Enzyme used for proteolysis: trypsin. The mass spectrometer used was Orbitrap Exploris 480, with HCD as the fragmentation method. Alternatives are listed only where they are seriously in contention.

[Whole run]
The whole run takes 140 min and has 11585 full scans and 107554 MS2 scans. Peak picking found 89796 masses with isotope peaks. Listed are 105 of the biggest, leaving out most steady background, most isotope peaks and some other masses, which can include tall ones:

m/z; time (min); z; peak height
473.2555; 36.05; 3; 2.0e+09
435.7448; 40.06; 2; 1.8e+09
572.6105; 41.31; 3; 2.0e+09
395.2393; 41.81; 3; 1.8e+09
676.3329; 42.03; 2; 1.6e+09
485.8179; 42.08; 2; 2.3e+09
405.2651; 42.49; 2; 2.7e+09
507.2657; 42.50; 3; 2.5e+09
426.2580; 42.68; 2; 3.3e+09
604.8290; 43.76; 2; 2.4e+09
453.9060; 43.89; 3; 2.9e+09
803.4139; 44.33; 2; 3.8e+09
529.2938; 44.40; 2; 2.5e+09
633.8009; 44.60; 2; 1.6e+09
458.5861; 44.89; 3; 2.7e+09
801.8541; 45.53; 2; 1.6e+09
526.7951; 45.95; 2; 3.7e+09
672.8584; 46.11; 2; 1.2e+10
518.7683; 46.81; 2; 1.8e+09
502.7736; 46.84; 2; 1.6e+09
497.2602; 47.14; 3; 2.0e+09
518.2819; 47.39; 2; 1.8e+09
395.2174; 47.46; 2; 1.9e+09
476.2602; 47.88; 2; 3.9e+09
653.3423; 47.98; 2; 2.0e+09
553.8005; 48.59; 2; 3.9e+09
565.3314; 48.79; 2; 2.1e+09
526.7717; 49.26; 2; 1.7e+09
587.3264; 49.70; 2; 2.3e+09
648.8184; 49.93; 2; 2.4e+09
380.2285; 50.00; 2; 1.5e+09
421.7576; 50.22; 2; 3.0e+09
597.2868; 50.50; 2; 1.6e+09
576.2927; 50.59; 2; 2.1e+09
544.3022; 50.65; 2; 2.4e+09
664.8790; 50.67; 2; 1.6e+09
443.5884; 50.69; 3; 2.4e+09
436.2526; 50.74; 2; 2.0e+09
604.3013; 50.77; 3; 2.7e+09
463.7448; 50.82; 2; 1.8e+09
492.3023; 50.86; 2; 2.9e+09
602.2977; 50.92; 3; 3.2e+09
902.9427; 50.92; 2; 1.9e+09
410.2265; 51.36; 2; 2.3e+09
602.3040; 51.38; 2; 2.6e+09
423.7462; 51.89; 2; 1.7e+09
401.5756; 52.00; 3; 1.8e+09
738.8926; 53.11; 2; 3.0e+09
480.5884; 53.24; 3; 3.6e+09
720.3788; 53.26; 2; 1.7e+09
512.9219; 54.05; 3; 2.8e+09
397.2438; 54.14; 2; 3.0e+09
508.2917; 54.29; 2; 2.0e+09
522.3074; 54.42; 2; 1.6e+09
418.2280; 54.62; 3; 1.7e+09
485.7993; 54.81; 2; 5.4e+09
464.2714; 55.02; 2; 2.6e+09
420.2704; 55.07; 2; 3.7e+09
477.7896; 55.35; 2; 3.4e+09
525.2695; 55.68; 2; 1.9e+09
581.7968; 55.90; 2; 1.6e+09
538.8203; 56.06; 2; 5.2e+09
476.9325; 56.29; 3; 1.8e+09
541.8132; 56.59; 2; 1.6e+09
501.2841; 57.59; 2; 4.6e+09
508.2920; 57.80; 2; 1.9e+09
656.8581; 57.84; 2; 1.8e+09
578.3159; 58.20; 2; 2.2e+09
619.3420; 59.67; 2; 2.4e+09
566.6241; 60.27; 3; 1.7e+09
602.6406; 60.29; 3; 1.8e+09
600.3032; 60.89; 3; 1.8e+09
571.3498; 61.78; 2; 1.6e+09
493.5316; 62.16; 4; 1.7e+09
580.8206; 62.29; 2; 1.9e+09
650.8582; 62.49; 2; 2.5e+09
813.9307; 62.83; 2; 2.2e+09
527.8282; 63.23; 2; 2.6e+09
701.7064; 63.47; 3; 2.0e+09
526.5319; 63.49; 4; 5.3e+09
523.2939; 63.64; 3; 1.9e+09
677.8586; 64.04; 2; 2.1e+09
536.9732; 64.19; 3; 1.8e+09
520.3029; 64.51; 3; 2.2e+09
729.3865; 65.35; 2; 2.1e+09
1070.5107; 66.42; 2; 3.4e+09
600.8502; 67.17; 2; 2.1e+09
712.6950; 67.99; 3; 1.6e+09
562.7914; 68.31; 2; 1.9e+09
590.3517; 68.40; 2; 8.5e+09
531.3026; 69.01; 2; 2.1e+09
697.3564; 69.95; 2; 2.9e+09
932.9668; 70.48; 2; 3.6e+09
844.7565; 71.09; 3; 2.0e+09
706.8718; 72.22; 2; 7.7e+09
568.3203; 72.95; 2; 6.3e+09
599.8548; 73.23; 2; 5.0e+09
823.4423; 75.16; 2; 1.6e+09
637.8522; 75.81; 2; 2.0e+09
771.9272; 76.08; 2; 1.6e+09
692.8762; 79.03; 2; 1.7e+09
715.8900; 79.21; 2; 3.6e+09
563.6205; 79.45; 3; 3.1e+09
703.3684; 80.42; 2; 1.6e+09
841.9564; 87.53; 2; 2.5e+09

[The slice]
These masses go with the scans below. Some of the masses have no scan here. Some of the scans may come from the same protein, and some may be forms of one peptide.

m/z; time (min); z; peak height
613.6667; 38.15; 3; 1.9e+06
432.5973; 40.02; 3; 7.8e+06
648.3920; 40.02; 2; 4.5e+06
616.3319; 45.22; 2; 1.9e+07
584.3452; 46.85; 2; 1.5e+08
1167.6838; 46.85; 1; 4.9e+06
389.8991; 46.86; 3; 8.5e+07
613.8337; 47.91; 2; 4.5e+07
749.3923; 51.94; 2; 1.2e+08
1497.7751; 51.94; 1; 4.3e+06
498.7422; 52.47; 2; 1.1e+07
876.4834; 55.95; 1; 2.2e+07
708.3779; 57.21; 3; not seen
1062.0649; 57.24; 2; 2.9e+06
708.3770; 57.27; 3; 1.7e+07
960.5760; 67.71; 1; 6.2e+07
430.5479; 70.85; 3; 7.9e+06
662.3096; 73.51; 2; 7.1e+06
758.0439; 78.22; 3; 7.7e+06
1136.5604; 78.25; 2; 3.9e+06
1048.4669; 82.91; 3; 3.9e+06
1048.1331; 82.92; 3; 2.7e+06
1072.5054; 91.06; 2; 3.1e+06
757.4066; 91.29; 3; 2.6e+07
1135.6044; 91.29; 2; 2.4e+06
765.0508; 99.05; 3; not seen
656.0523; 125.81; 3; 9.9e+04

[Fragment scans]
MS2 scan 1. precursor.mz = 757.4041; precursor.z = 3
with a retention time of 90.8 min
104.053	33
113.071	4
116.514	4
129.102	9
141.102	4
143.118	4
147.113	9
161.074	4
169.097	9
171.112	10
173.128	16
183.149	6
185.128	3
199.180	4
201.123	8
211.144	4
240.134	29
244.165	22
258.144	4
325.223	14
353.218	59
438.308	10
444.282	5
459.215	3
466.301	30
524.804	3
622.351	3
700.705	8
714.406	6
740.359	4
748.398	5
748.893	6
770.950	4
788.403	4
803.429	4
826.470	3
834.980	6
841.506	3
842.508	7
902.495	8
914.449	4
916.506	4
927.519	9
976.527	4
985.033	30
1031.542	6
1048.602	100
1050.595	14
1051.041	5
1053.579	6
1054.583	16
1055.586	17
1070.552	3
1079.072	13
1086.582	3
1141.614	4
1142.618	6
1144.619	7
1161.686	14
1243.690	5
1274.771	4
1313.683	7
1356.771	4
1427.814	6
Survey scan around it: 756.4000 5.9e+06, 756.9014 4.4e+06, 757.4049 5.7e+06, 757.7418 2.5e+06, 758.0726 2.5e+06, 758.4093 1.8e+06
Proposed sequence: GITFEALLMAPVIKYWMMR
Certainty: 50%
Competing matches: none
Source protein: Major capsid protein (KQP74_15820, A0AB38U969, Bacteroides thetaiotaomicron), if the peptide is right
Ion assignments: 914.449 is y6 | 700.705 is y17+++ | 171.112 is b2 | 976.527 is b9 | 1144.619 is b11 | 1243.690 is b12 | 1356.771 is b13 | 143.118 is a2 | 244.165 is a3 | 104.053 is immonium M

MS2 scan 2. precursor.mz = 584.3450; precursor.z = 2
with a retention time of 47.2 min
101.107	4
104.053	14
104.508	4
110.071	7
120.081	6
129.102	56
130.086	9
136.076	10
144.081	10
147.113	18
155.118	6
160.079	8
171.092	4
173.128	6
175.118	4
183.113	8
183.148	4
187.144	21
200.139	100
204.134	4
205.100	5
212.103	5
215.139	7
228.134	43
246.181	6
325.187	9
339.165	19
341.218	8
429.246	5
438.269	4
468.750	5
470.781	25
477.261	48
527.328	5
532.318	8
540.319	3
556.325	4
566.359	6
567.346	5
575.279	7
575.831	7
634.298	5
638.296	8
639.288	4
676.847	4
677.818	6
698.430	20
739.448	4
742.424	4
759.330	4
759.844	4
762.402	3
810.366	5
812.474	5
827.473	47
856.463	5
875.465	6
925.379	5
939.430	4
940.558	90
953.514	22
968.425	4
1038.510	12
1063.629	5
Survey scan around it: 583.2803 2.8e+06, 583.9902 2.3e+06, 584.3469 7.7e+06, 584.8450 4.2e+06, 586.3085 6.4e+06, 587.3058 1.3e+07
Proposed sequence: NIIEIRPQGK
Certainty: 99%
Competing matches: none
Source protein: Ion-translocating oxidoreductase complex subunit B (rnfB, A0A6N2SIC3, Bacteroides intestinalis)
Ion assignments: 147.113 is y1 | 204.134 is y2 | 429.246 is y4 | 698.430 is y6 | 827.473 is y7 | 940.558 is y8 | 470.781 is y8++ | 527.328 is y9++ | 228.134 is b2 | 341.218 is b3 | 739.448 is b6 | 129.102 is y1-H2O | 130.086 is y1-NH3 | 200.139 is a2 | 575.831 is parent-NH3++ | 101.107 is immonium K

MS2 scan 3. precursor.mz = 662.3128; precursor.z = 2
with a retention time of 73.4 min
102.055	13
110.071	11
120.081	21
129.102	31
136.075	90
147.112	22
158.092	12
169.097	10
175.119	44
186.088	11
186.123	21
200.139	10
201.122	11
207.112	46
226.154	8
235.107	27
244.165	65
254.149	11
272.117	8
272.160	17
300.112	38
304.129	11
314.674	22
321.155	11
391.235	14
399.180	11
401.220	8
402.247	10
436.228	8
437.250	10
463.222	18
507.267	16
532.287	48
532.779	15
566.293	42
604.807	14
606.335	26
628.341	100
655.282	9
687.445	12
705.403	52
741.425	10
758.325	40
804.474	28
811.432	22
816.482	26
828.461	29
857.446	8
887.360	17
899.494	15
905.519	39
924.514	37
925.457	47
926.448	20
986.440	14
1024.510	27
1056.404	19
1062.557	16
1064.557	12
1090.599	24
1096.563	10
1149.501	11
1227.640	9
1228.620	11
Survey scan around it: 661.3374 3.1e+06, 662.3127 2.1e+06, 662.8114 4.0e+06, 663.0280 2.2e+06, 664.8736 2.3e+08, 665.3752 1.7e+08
Proposed sequence: C[+39.9949]RVPFDEVYR
Certainty: 75%
Competing matches: none
Source protein: NAD(P)H nitroreductase MhqN (mhqN, A0A6N2TWU0, Bacteroides intestinalis), if the peptide is right
Ion assignments: 175.119 is y1 | 437.250 is y3 | 566.293 is y4 | 463.222 is y7++ | 1024.510 is y8 | 300.112 is b2 | 399.180 is b3 | 758.325 is b6 | 986.440 is b8 | 1149.501 is b9 | 158.092 is y1-NH3 | 321.155 is y2-NH3 | 272.117 is a2 | 102.055 is immonium E | 120.081 is immonium F | 136.075 is immonium Y

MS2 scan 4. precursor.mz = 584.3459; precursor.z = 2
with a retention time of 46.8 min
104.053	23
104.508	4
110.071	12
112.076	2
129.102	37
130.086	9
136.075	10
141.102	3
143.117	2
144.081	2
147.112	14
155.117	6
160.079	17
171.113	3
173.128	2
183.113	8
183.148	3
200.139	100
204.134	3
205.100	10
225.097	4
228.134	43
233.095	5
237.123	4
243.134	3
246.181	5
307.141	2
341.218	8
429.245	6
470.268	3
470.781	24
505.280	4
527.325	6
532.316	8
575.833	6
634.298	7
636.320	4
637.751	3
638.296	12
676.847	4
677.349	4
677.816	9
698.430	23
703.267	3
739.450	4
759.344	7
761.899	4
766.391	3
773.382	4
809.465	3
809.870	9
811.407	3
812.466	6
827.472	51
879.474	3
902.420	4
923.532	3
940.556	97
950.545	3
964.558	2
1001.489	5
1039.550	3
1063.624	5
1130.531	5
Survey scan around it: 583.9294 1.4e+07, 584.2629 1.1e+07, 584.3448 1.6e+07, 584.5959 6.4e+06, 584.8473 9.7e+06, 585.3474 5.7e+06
The same precursor as scan 2 and at about the same time. The peaks in common include that scan's y1, y2, y4, y6, y7, y8, y8++ and y9++.
Proposed sequence: NIIEIRPQGK
Certainty: 99%
Competing matches: none
Source protein: Ion-translocating oxidoreductase complex subunit B (rnfB, A0A6N2SIC3, Bacteroides intestinalis)
Ion assignments: 147.112 is y1 | 204.134 is y2 | 429.245 is y4 | 698.430 is y6 | 827.472 is y7 | 940.556 is y8 | 470.781 is y8++ | 527.325 is y9++ | 228.134 is b2 | 341.218 is b3 | 739.450 is b6 | 964.558 is b8 | 129.102 is y1-H2O | 130.086 is y1-NH3 | 809.465 is y7-H2O | 923.532 is y8-NH3 | 200.139 is a2 | 575.833 is parent-NH3++ | 243.134 is int(IE)
Probably mixed in: MTYSHEVEHMC[+57.0215]VVK, 3+, precursor 583.93. Ions: 233.095 is b2 | 246.181 is y2 | 505.280 is y4 | 636.320 is y5 | 773.382 is y6 | 902.420 is y7 | 1001.489 is y8 | 1130.531 is y9

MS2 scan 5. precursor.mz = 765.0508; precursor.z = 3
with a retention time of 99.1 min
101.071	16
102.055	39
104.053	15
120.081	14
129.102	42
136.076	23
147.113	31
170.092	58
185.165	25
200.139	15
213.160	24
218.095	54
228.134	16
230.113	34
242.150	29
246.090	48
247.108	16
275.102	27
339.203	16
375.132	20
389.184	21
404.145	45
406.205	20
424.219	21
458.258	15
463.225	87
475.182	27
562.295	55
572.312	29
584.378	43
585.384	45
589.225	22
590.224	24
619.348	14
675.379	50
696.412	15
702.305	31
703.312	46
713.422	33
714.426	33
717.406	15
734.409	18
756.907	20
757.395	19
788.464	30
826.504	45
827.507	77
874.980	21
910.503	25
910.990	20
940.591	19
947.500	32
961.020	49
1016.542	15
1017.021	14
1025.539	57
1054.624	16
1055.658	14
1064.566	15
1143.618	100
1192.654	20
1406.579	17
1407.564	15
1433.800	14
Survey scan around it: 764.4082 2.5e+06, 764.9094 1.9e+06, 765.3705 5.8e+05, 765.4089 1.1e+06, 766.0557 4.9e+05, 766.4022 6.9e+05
Proposed sequence: no peptide assigned

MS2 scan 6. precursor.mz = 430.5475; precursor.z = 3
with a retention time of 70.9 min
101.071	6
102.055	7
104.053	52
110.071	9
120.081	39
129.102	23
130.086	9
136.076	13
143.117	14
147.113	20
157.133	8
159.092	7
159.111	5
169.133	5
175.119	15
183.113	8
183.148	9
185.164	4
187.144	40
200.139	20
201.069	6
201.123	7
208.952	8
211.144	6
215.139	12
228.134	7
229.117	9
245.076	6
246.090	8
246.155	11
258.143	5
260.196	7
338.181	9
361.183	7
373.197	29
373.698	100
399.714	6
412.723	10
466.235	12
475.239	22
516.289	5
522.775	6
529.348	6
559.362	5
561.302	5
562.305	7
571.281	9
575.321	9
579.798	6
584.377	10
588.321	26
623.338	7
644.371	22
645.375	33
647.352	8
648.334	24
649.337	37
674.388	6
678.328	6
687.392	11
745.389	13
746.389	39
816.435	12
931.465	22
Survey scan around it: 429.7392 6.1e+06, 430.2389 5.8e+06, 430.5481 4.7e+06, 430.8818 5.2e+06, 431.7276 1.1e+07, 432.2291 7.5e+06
Proposed sequence: MNLDEVLHYR
Certainty: 99%
Competing matches: none
Source protein: NAD(P)H nitroreductase MhqN (mhqN, A0A6N2TWU0, Bacteroides intestinalis)
Ion assignments: 175.119 is y1 | 338.181 is y2 | 475.239 is y3 | 588.321 is y4 | 687.392 is y5 | 816.435 is y6 | 931.465 is y7 | 466.235 is y7++ | 522.775 is y8++ | 579.798 is y9++ | 246.090 is b2 | 399.714 is y6-H2O++ | 571.281 is y9-NH3++ | 102.055 is immonium E | 104.053 is immonium M | 110.071 is immonium H | 136.076 is immonium Y

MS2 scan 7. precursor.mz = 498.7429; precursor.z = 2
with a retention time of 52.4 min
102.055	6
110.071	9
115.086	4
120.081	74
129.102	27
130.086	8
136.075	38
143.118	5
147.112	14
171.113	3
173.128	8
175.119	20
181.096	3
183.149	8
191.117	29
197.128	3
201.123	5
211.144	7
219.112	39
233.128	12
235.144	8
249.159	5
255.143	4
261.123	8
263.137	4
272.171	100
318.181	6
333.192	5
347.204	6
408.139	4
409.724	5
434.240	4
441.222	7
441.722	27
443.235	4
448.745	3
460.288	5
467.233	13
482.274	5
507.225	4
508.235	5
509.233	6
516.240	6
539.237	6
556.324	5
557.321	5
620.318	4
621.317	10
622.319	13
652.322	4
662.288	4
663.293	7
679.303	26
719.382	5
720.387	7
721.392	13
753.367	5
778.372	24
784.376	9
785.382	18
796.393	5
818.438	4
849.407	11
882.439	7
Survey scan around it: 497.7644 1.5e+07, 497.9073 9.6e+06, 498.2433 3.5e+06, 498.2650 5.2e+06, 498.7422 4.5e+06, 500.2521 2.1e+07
Proposed sequence: FAVYEDPR
Certainty: 99%
Competing matches: none
Source protein: Ion-translocating oxidoreductase complex subunit B (rnfB, A0A6N2SIC3, Bacteroides intestinalis)
Ion assignments: 175.119 is y1 | 272.171 is y2 | 516.240 is y4 | 679.303 is y5 | 778.372 is y6 | 849.407 is y7 | 219.112 is b2 | 318.181 is b3 | 255.143 is y2-NH3 | 191.117 is a2 | 143.118 is int(AV-CO) | 171.113 is int(AV) | 235.144 is int(VY-CO) | 263.137 is int(VY) | 408.139 is int(YED) | 102.055 is immonium E | 120.081 is immonium F | 136.075 is immonium Y

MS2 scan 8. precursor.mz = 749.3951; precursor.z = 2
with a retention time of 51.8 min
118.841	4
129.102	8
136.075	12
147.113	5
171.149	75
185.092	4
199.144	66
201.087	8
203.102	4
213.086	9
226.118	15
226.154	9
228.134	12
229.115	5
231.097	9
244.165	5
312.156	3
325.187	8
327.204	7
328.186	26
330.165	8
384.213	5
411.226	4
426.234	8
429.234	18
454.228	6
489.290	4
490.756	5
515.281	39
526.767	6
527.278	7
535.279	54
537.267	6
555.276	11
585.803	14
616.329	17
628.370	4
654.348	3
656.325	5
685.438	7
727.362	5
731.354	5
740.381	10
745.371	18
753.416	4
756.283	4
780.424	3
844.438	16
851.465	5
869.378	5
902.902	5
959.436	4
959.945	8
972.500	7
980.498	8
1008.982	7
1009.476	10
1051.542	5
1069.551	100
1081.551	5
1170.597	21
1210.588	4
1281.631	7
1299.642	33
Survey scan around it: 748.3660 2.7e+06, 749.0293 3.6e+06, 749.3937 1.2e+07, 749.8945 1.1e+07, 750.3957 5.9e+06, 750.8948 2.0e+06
Proposed sequence: VVETPQVETPKAEA
Certainty: 99%
Competing matches: none
Source protein: Ion-translocating oxidoreductase complex subunit B (rnfB, A0A6N2SIC3, Bacteroides intestinalis)
Ion assignments: 515.281 is y5 | 616.329 is y6 | 745.371 is y7 | 844.438 is y8 | 972.500 is y9 | 1069.551 is y10 | 535.279 is y10++ | 1170.597 is y11 | 585.803 is y11++ | 1299.642 is y12 | 199.144 is b2 | 328.186 is b3 | 429.234 is b4 | 654.348 is b6 | 753.416 is b7 | 201.087 is y2-H2O | 727.362 is y7-H2O | 1051.542 is y10-H2O | 526.767 is y10-NH3++ | 1281.631 is y12-H2O | 411.226 is b4-H2O | 171.149 is a2 | 740.381 is parent-H2O++ | 203.102 is int(ET-CO) | 213.086 is int(ET-H2O) | 226.118 is int(PQ) | 226.154 is int(PK) | 228.134 is int(QV) | 231.097 is int(ET) | 312.156 is int(VET-H2O) | 325.187 is int(PQV) | 327.204 is int(TPK) | 330.165 is int(VET) | 426.234 is int(TPQV) | 454.228 is int(PQVE) | 555.276 is int(PQVET)

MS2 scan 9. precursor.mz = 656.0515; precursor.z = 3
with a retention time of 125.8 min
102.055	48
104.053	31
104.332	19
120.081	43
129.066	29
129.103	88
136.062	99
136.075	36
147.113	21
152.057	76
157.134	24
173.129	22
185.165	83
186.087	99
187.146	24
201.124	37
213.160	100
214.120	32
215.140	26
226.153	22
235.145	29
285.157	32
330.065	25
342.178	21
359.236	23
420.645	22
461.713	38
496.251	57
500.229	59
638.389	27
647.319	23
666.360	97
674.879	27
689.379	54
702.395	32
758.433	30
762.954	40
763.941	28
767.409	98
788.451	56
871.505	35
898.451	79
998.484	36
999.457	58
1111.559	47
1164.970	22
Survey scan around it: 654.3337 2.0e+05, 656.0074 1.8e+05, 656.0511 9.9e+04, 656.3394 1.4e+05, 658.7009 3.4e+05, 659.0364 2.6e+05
Proposed sequence: no confident match
A peptide near this m/z would explain some peaks: GQVTELGAVNVMTGIYTGR, 3+, precursor 656.01. Ions: 186.087 is b2 | 285.157 is b3 | 496.251 is y4 | 666.360 is y6 | 767.409 is y7 | 898.451 is y8 | 1111.559 is y10

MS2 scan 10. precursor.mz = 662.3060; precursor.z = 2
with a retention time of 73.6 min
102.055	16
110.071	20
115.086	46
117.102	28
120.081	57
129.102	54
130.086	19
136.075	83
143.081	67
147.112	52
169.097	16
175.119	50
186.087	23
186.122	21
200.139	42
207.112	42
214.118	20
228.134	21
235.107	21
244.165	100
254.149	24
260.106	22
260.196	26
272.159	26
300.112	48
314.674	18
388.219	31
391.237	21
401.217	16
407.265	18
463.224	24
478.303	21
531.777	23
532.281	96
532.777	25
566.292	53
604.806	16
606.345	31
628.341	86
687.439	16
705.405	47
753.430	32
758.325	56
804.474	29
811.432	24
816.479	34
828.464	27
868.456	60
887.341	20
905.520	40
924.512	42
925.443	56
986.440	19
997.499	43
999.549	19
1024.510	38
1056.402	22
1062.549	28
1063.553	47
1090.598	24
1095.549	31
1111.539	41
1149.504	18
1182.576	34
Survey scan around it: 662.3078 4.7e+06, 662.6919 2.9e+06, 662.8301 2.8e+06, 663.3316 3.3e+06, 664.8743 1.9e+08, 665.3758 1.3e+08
Proposed sequence: C[+39.9949]RVPFDEVYR
Certainty: 50%
Competing matches: none
Source protein: NAD(P)H nitroreductase MhqN (mhqN, A0A6N2TWU0, Bacteroides intestinalis), if the peptide is right
Ion assignments: 175.119 is y1 | 566.292 is y4 | 925.443 is y7 | 463.224 is y7++ | 1024.510 is y8 | 300.112 is b2 | 758.325 is b6 | 986.440 is b8 | 1149.504 is b9 | 102.055 is immonium E | 120.081 is immonium F | 136.075 is immonium Y

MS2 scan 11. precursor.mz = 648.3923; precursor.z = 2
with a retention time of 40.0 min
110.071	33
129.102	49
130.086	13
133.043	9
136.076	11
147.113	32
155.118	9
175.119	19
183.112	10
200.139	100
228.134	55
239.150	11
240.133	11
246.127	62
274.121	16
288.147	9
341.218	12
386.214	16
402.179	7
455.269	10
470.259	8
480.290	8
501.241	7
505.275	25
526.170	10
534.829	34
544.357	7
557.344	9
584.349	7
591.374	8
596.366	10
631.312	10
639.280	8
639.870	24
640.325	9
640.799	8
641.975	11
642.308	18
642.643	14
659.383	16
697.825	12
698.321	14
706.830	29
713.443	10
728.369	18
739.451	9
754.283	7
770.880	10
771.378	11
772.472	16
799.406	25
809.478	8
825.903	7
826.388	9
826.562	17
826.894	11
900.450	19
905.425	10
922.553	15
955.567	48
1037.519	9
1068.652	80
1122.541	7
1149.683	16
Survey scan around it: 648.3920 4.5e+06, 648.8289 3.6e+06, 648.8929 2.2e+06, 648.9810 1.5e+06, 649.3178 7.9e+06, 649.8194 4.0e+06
Compared with scan 4, the neutral mass is about 128.09 Da heavier. The peaks in common include scan 4's b2, b3, b6 and y1. Moved by the same mass, divided by the ion's charge: that scan's y4 to 557.344 (y5 here), y7 to 955.567 (y8 here), y8 to 1068.652 (y9 here), y8++ to 534.829 (y9++ here), y9++ to 591.374 (y10++ here).
Proposed sequence: NIIEIRPQGKK
Certainty: 99%
Competing matches: none
Source protein: Ion-translocating oxidoreductase complex subunit B (rnfB, A0A6N2SIC3, Bacteroides intestinalis)
Ion assignments: 147.113 is y1 | 557.344 is y5 | 713.443 is y6 | 955.567 is y8 | 1068.652 is y9 | 534.829 is y9++ | 591.374 is y10++ | 228.134 is b2 | 341.218 is b3 | 470.259 is b4 | 739.451 is b6 | 1149.683 is b10 | 129.102 is y1-H2O | 130.086 is y1-NH3 | 200.139 is a2
Probably mixed in: C[+57.0215]IQKPYDHTANLDNPR, 3+, precursor 647.98. Ions: 175.119 is y1 | 274.121 is b2 | 386.214 is y3 | 402.179 is b3 | 501.241 is y4 | 728.369 is y6 | 799.406 is y7 | 900.450 is y8 | 905.425 is b7

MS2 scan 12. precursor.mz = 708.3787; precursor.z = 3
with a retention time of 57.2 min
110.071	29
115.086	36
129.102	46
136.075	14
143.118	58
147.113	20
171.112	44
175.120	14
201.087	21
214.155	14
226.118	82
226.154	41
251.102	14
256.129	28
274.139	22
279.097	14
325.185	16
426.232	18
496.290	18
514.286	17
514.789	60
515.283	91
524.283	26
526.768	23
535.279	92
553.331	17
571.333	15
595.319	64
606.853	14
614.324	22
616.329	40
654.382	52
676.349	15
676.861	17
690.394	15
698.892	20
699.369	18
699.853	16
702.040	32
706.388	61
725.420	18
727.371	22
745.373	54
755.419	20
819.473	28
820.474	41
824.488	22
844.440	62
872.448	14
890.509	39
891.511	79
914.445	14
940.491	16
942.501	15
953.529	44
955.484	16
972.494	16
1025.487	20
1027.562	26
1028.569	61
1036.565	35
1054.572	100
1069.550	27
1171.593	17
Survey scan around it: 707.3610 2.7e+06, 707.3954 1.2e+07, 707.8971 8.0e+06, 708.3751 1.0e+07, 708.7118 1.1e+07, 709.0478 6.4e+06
Against scan 8, this peptide measures about 625.34 Da heavier. Recurring here: that scan's y5, y6, y7, y8, y9, y10 and y10++. Shifted by that mass: that scan's b2 to 824.488 (b8 here), b3 to 953.529 (b9 here), b4 to 1054.572 (b10 here).
Proposed sequence: AVETPKVVETPQVETPKAEA
Certainty: 99%
Competing matches: none
Source protein: Ion-translocating oxidoreductase complex subunit B (rnfB, A0A6N2SIC3, Bacteroides intestinalis)
Ion assignments: 515.283 is y5 | 616.329 is y6 | 745.373 is y7 | 844.440 is y8 | 972.494 is y9 | 1069.550 is y10 | 535.279 is y10++ | 699.853 is y13++ | 171.112 is b2 | 725.420 is b7 | 824.488 is b8 | 953.529 is b9 | 1054.572 is b10 | 201.087 is y2-H2O | 526.768 is y10-NH3++ | 1036.565 is b10-H2O | 143.118 is a2 | 325.185 is int(PQV) | 426.232 is int(TPQV) | 553.331 is int(PKVVE) | 654.382 is int(PKVVET)
Probably mixed in: TTALHAIPSYAIR, 2+, precursor 707.40. Ions: 175.120 is y1 | 274.139 is b3 | 524.283 is b5 | 595.319 is b6 | 706.388 is y6 | 819.473 is y7 | 890.509 is y8 | 1027.562 is y9

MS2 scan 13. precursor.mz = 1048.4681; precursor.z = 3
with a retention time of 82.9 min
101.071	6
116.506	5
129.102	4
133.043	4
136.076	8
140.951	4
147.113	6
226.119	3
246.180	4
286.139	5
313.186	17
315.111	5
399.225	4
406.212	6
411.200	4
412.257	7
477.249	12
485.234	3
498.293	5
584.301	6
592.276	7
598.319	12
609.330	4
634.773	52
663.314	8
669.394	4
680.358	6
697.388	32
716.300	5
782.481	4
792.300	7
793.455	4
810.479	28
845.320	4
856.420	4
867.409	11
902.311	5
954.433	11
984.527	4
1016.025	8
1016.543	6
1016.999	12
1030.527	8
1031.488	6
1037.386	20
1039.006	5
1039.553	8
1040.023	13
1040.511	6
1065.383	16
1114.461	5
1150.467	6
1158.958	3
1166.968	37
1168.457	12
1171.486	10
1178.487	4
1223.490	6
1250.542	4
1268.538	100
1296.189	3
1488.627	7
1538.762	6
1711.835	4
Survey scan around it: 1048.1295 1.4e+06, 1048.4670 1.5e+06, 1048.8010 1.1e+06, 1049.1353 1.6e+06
Proposed sequence: IAQVGEVLPQANC[+57.0215]GGC[+57.0215]GYPGC[+57.0215]SGFADAC[+57.0215]VK via the M+1 peak
Certainty: 99%
Competing matches: none
Source protein: Ion-translocating oxidoreductase complex subunit B (rnfB, A0A6N2SIC3, Bacteroides intestinalis)
Ion assignments: 147.113 is y1 | 246.180 is y2 | 406.212 is y3 | 477.249 is y4 | 592.276 is y5 | 663.314 is y6 | 867.409 is y8 | 954.433 is y9 | 1114.461 is y10 | 1171.486 is y11 | 1268.538 is y12 | 634.773 is y12++ | 716.300 is y13++ | 1488.627 is y14 | 1166.968 is y22++ | 313.186 is b3 | 412.257 is b4 | 598.319 is b6 | 697.388 is b7 | 810.479 is b8 | 129.102 is y1-H2O | 1250.542 is y12-H2O | 680.358 is b7-NH3 | 669.394 is a7 | 782.481 is a8 | 226.119 is int(PQ) | 286.139 is int(VGE) | 315.111 is int(PGC[+57.0215]) | 399.225 is int(GEVL) | 411.200 is int(PQAN) | 101.071 is immonium Q | 133.043 is immonium C(cam) | 136.076 is immonium Y

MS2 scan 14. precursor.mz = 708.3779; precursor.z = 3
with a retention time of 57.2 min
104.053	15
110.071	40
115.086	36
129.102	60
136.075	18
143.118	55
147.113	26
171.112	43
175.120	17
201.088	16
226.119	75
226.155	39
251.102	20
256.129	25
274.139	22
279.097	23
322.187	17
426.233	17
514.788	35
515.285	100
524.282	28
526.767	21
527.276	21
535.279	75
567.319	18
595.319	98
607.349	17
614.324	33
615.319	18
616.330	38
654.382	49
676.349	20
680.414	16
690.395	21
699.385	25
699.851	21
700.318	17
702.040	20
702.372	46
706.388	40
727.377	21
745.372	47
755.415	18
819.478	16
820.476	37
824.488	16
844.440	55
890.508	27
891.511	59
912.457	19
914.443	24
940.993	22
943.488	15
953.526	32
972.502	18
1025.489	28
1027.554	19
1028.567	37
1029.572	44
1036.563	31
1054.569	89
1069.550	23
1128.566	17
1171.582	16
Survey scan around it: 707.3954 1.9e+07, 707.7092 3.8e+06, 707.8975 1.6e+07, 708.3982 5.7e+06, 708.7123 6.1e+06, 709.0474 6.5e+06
The same precursor as scan 12 and at about the same time. The peaks in common include that scan's y5, y6, y7, y8, y9, y10, y10++ and y13++.
Proposed sequence: AVETPKVVETPQVETPKAEA
Certainty: 99%
Competing matches: none
Source protein: Ion-translocating oxidoreductase complex subunit B (rnfB, A0A6N2SIC3, Bacteroides intestinalis)
Ion assignments: 515.285 is y5 | 616.330 is y6 | 745.372 is y7 | 844.440 is y8 | 972.502 is y9 | 1069.550 is y10 | 535.279 is y10++ | 699.851 is y13++ | 171.112 is b2 | 824.488 is b8 | 953.526 is b9 | 1054.569 is b10 | 201.088 is y2-H2O | 526.767 is y10-NH3++ | 1036.563 is b10-H2O | 567.319 is b11-H2O++ | 143.118 is a2 | 702.372 is parent-H2O+++ | 426.233 is int(TPQV) | 654.382 is int(PKVVET)
Probably mixed in: TTALHAIPSYAIR, 2+, precursor 707.40. Ions: 175.120 is y1 | 274.139 is b3 | 524.282 is b5 | 595.319 is b6 | 706.388 is y6 | 890.508 is y8

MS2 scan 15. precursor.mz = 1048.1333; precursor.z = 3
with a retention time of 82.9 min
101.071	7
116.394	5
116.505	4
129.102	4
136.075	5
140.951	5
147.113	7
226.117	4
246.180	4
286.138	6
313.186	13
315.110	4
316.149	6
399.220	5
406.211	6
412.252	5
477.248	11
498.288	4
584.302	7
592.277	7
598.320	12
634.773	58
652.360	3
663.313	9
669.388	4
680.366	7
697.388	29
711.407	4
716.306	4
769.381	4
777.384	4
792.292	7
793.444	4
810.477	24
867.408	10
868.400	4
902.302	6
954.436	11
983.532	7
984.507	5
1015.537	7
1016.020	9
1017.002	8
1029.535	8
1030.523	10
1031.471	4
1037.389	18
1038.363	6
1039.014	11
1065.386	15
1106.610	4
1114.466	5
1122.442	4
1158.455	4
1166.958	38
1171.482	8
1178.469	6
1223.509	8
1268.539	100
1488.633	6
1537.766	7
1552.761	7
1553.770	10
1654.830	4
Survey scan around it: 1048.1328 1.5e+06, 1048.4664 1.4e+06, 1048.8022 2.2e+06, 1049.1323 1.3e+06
Proposed sequence: IAQVGEVLPQANC[+57.0215]GGC[+57.0215]GYPGC[+57.0215]SGFADAC[+57.0215]VK
Certainty: 99%
Competing matches: none
Source protein: Ion-translocating oxidoreductase complex subunit B (rnfB, A0A6N2SIC3, Bacteroides intestinalis)
Ion assignments: 147.113 is y1 | 246.180 is y2 | 406.211 is y3 | 477.248 is y4 | 592.277 is y5 | 663.313 is y6 | 867.408 is y8 | 954.436 is y9 | 1114.466 is y10 | 1171.482 is y11 | 1268.539 is y12 | 634.773 is y12++ | 716.306 is y13++ | 1488.633 is y14 | 1166.958 is y22++ | 1223.509 is y23++ | 313.186 is b3 | 412.252 is b4 | 598.320 is b6 | 697.388 is b7 | 810.477 is b8 | 1106.610 is b11 | 129.102 is y1-H2O | 1158.455 is y22-NH3++ | 680.366 is b7-NH3 | 793.444 is b8-NH3 | 669.388 is a7 | 226.117 is int(PQ) | 286.138 is int(VGE) | 315.110 is int(PGC[+57.0215]) | 101.071 is immonium Q | 136.075 is immonium Y

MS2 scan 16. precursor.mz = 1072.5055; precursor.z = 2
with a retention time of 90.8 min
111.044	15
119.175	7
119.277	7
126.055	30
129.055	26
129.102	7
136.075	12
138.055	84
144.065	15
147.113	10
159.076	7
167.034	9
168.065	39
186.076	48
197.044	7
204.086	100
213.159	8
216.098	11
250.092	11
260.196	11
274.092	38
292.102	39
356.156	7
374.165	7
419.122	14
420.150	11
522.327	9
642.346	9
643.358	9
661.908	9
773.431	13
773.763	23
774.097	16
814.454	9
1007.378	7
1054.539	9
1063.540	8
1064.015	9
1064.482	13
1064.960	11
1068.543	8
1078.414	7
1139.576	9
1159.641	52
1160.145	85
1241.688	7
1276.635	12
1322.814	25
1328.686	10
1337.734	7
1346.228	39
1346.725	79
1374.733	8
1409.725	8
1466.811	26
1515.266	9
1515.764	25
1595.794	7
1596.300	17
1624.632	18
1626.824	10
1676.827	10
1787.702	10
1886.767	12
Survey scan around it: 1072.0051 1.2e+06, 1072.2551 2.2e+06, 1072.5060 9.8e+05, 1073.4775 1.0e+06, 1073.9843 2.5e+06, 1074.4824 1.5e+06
Proposed sequence: C[+57.0215]EEVC[+57.0215]PQNTIVALNFPPR
Certainty: 90%
Competing matches: none
Source protein: Ion-translocating oxidoreductase complex subunit B (rnfB, A0A6N2SIC3, Bacteroides intestinalis)
Ion assignments: 814.454 is y7 | 1241.688 is y11 | 1466.811 is y13 | 1626.824 is y14 | 419.122 is b3 | 1064.015 is parent-NH3++

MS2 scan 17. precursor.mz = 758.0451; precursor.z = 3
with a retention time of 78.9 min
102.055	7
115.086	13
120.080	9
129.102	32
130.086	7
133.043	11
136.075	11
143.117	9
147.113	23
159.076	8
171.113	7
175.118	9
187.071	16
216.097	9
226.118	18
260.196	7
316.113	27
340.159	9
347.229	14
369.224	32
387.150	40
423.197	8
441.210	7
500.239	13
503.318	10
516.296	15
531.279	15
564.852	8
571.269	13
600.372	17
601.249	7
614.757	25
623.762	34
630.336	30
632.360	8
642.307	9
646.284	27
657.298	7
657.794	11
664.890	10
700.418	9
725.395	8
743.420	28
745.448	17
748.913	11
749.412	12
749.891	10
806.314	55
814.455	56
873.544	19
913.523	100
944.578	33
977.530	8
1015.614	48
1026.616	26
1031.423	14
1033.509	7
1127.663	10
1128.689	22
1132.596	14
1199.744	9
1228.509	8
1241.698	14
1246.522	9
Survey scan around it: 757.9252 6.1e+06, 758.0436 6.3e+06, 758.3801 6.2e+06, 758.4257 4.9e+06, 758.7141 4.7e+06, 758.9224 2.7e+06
Proposed sequence: KC[+57.0215]EEVC[+57.0215]PQNTIVALNFPPR
Certainty: 99%
Competing matches: none
Source protein: Ion-translocating oxidoreductase complex subunit B (rnfB, A0A6N2SIC3, Bacteroides intestinalis)
Ion assignments: 175.118 is y1 | 369.224 is y3 | 516.296 is y4 | 630.336 is y5 | 743.420 is y6 | 814.455 is y7 | 913.523 is y8 | 1026.616 is y9 | 1127.663 is y10 | 1241.698 is y11 | 646.284 is b5 | 806.314 is b6 | 1031.423 is b8 | 1246.522 is b10 | 623.762 is b10++ | 725.395 is y13-NH3++ | 1228.509 is b10-H2O | 614.757 is b10-H2O++ | 143.117 is int(VA-CO) | 171.113 is int(VA) | 216.097 is int(NT) | 226.118 is int(PQ) | 340.159 is int(PQN) | 441.210 is int(PQNT) | 102.055 is immonium E | 120.080 is immonium F | 133.043 is immonium C(cam)
Probably mixed in: DAEALAAKLEGVSLK, 2+, precursor 757.92. Ions: 147.113 is y1 | 187.071 is b2 | 260.196 is y2 | 316.113 is b3 | 347.229 is y3 | 387.150 is b4 | 503.318 is y5 | 571.269 is b6 | 632.360 is y6 | 642.307 is b7 | 745.448 is y7 | 873.544 is y8 | 944.578 is y9 | 1015.614 is y10 | 1128.689 is y11

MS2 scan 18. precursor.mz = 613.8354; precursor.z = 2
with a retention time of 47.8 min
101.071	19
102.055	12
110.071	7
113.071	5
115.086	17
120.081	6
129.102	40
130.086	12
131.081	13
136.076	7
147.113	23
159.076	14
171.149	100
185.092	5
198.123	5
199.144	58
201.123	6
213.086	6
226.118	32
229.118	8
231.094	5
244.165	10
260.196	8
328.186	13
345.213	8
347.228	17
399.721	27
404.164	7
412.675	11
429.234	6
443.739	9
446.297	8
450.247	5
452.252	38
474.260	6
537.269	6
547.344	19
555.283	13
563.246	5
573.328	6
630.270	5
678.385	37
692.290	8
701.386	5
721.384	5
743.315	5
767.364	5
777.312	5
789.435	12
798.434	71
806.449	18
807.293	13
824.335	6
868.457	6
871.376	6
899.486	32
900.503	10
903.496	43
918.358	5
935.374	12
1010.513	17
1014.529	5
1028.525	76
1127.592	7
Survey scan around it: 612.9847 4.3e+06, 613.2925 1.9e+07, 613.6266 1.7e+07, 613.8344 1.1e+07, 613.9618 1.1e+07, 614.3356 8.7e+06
Against scan 8, the neutral mass is about 271.12 Da lighter. Shared peaks include that scan's b2, b3 and b4. Moved by the same mass: that scan's y5 to 244.165 (y2 here), y6 to 345.213 (y3 here), y7 to 474.260 (y4 here), y8 to 573.328 (y5 here), y9 to 701.386 (y6 here).
Proposed sequence: VVETPQVETPK
Certainty: 99%
Competing matches: none
Source protein: Ion-translocating oxidoreductase complex subunit B (rnfB, A0A6N2SIC3, Bacteroides intestinalis)
Ion assignments: 147.113 is y1 | 244.165 is y2 | 345.213 is y3 | 474.260 is y4 | 573.328 is y5 | 701.386 is y6 | 798.434 is y7 | 399.721 is y7++ | 899.486 is y8 | 450.247 is y8++ | 1028.525 is y9 | 1127.592 is y10 | 199.144 is b2 | 328.186 is b3 | 429.234 is b4 | 129.102 is y1-H2O | 130.086 is y1-NH3 | 1010.513 is y9-H2O | 171.149 is a2 | 198.123 is int(PQ-CO) | 201.123 is int(VE-CO) | 226.118 is int(PQ) | 229.118 is int(VE) | 101.071 is immonium Q | 102.055 is immonium E
Probably mixed in: ASM[+15.9949]KEEDQPQMTVSLK, 3+, precursor 613.29. Ions: 159.076 is b2 | 260.196 is y2 | 347.228 is y3 | 446.297 is y4 | 547.344 is y5 | 563.246 is b5 | 678.385 is y6 | 692.290 is b6 | 806.449 is y7 | 903.496 is y8 | 935.374 is b8

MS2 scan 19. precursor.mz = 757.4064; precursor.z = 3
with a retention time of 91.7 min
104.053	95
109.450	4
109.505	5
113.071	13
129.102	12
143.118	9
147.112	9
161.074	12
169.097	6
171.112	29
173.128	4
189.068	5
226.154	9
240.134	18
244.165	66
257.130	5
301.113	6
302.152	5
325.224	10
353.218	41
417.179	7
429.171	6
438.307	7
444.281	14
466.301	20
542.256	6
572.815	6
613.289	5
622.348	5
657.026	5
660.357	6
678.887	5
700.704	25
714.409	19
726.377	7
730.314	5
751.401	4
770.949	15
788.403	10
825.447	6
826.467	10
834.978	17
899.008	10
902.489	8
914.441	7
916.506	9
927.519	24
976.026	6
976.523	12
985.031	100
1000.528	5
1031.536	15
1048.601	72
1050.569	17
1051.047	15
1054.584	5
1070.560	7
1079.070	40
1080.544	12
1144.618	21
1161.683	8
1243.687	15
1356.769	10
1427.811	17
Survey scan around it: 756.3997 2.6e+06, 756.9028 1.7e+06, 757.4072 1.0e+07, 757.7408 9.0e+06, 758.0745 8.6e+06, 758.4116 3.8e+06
Proposed sequence: LGMNGQQIALVLDKQTDSLPK via the M+1 peak
Certainty: 90%
Competing matches: none
Source protein: Chaperone protein ClpB (clpB, A0A3E4KXN7, Bacteroides intestinalis)
Ion assignments: 147.112 is y1 | 244.165 is y2 | 444.281 is y4 | 660.357 is y6 | 916.506 is y8 | 1031.536 is y9 | 1144.618 is y10 | 572.815 is y10++ | 1243.687 is y11 | 622.348 is y11++ | 1356.769 is y12 | 678.887 is y12++ | 1427.811 is y13 | 714.409 is y13++ | 770.949 is y14++ | 834.978 is y15++ | 899.008 is y16++ | 927.519 is y17++ | 171.112 is b2 | 302.152 is b3 | 129.102 is y1-H2O | 226.154 is y2-H2O | 826.467 is y15-NH3++ | 976.026 is y18-NH3++ | 143.118 is a2 | 751.401 is parent-NH3+++ | 161.074 is int(GM-CO) | 189.068 is int(GM) | 104.053 is immonium M | 976.523 is y18-NH3++ isotope

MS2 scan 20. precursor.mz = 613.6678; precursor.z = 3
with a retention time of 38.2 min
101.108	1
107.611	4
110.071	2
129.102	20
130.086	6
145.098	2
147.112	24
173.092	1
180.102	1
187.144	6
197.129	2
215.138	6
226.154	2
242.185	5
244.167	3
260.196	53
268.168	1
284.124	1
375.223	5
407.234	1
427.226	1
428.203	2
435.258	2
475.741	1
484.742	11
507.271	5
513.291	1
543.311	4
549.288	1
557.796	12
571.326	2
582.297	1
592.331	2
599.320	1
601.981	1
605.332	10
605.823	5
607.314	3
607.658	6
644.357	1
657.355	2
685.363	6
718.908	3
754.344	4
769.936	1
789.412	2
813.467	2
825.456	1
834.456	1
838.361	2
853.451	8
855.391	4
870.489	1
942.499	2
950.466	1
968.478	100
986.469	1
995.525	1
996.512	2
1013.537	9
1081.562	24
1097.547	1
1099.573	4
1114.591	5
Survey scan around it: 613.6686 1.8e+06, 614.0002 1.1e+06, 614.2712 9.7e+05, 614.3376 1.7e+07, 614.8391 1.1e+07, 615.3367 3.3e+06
Proposed sequence: ATETPKAAEAPKAVETPK
Certainty: 90%
Competing matches: none
Source protein: Ion-translocating oxidoreductase complex subunit B (rnfB, A0A6N2SIC3, Bacteroides intestinalis)
Ion assignments: 147.112 is y1 | 244.167 is y2 | 644.357 is y6 | 435.258 is y8++ | 718.908 is y14++ | 513.291 is y15+++ | 173.092 is b2 | 129.102 is y1-H2O | 130.086 is y1-NH3 | 226.154 is y2-H2O | 284.124 is b3-H2O | 789.412 is b16-H2O++ | 145.098 is a2 | 607.658 is parent-H2O+++ | 101.108 is immonium K
Probably mixed in: ITAERNPADLK, 2+, precursor 614.34. Ions: 215.138 is b2 | 260.196 is y2 | 375.223 is y3 | 543.311 is y5 | 657.355 is y6 | 685.363 is b6 | 853.451 is b8 | 942.499 is y8 | 968.478 is b9 | 1013.537 is y9 | 1081.562 is b10 | 1114.591 is y10

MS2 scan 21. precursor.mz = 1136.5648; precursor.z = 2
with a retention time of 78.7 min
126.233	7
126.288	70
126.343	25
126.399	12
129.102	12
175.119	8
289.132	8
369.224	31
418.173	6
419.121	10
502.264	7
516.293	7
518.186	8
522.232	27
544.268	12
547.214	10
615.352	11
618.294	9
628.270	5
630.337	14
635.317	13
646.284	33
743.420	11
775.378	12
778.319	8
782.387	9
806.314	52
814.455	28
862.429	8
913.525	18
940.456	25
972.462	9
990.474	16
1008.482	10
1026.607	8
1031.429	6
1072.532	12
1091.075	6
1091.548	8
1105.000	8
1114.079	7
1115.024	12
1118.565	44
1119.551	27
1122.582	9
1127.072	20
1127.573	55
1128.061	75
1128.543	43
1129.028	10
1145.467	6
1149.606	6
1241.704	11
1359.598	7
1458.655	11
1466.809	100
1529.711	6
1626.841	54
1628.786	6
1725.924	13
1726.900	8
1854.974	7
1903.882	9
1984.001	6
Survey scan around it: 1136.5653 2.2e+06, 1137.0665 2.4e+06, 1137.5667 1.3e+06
Same neutral mass as scan 17, in a different charge state and at about the same time. The peaks in common include scan 17's y3, y4, y5, y6, y7, y8, y9 and y11.
Proposed sequence: KC[+57.0215]EEVC[+57.0215]PQNTIVALNFPPR
Certainty: 99%
Competing matches: none
Source protein: Ion-translocating oxidoreductase complex subunit B (rnfB, A0A6N2SIC3, Bacteroides intestinalis)
Ion assignments: 175.119 is y1 | 369.224 is y3 | 516.293 is y4 | 630.337 is y5 | 743.420 is y6 | 814.455 is y7 | 913.525 is y8 | 1026.607 is y9 | 1241.704 is y11 | 1466.809 is y13 | 1626.841 is y14 | 1725.924 is y15 | 1854.974 is y16 | 1984.001 is y17 | 1072.532 is y18++ | 289.132 is b2 | 418.173 is b3 | 547.214 is b4 | 646.284 is b5 | 806.314 is b6 | 1031.429 is b8 | 1145.467 is b9 | 1359.598 is b11 | 1458.655 is b12 | 1529.711 is b13 | 1903.882 is b16 | 628.270 is b5-H2O | 618.294 is a5 | 778.319 is a6 | 1127.573 is parent-H2O++ | 1128.061 is parent-NH3++ | 419.121 is int(C[+57.0215]EE)

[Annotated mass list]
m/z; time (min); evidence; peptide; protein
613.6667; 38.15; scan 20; ATETPKAAEAPKAVETPK; rnfB
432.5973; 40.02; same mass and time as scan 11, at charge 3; NIIEIRPQGKK; rnfB
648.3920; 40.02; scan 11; NIIEIRPQGKK; rnfB
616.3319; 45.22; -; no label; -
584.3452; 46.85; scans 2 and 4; NIIEIRPQGK; rnfB
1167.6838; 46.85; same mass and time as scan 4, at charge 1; NIIEIRPQGK; rnfB
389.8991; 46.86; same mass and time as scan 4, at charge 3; NIIEIRPQGK; rnfB
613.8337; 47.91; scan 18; VVETPQVETPK; rnfB
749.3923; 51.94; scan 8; VVETPQVETPKAEA; rnfB
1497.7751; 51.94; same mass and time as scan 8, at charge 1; VVETPQVETPKAEA; rnfB
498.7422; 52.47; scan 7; FAVYEDPR; rnfB
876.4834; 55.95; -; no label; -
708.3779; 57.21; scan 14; AVETPKVVETPQVETPKAEA; rnfB
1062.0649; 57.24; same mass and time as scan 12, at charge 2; AVETPKVVETPQVETPKAEA; rnfB
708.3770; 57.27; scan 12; AVETPKVVETPQVETPKAEA; rnfB
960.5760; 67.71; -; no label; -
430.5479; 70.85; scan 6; MNLDEVLHYR; mhqN
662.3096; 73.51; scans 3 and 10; C[+39.9949]RVPFDEVYR (uncertain); mhqN, if the peptide is right
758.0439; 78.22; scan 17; KC[+57.0215]EEVC[+57.0215]PQNTIVALNFPPR; rnfB
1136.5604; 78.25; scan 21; KC[+57.0215]EEVC[+57.0215]PQNTIVALNFPPR; rnfB
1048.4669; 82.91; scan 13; IAQVGEVLPQANC[+57.0215]GGC[+57.0215]GYPGC[+57.0215]SGFADAC[+57.0215]VK via the M+1 peak; rnfB
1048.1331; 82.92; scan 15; IAQVGEVLPQANC[+57.0215]GGC[+57.0215]GYPGC[+57.0215]SGFADAC[+57.0215]VK; rnfB
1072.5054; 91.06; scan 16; C[+57.0215]EEVC[+57.0215]PQNTIVALNFPPR; rnfB
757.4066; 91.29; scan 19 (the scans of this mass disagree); LGMNGQQIALVLDKQTDSLPK via the M+1 peak; clpB
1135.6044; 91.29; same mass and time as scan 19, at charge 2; LGMNGQQIALVLDKQTDSLPK via the M+1 peak; clpB
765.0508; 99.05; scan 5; no label; -
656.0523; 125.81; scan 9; no label; -

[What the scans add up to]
- Scans 2, 4, 7, 8, 11, 12, 13, 14, 15, 16, 17, 18, 20 and 21: 10 peptides of Ion-translocating oxidoreductase complex subunit B (rnfB, A0A6N2SIC3, Bacteroides intestinalis). These scans cover residues 29-66, 186-196, 255-273 and 293-324 of its 324 residues.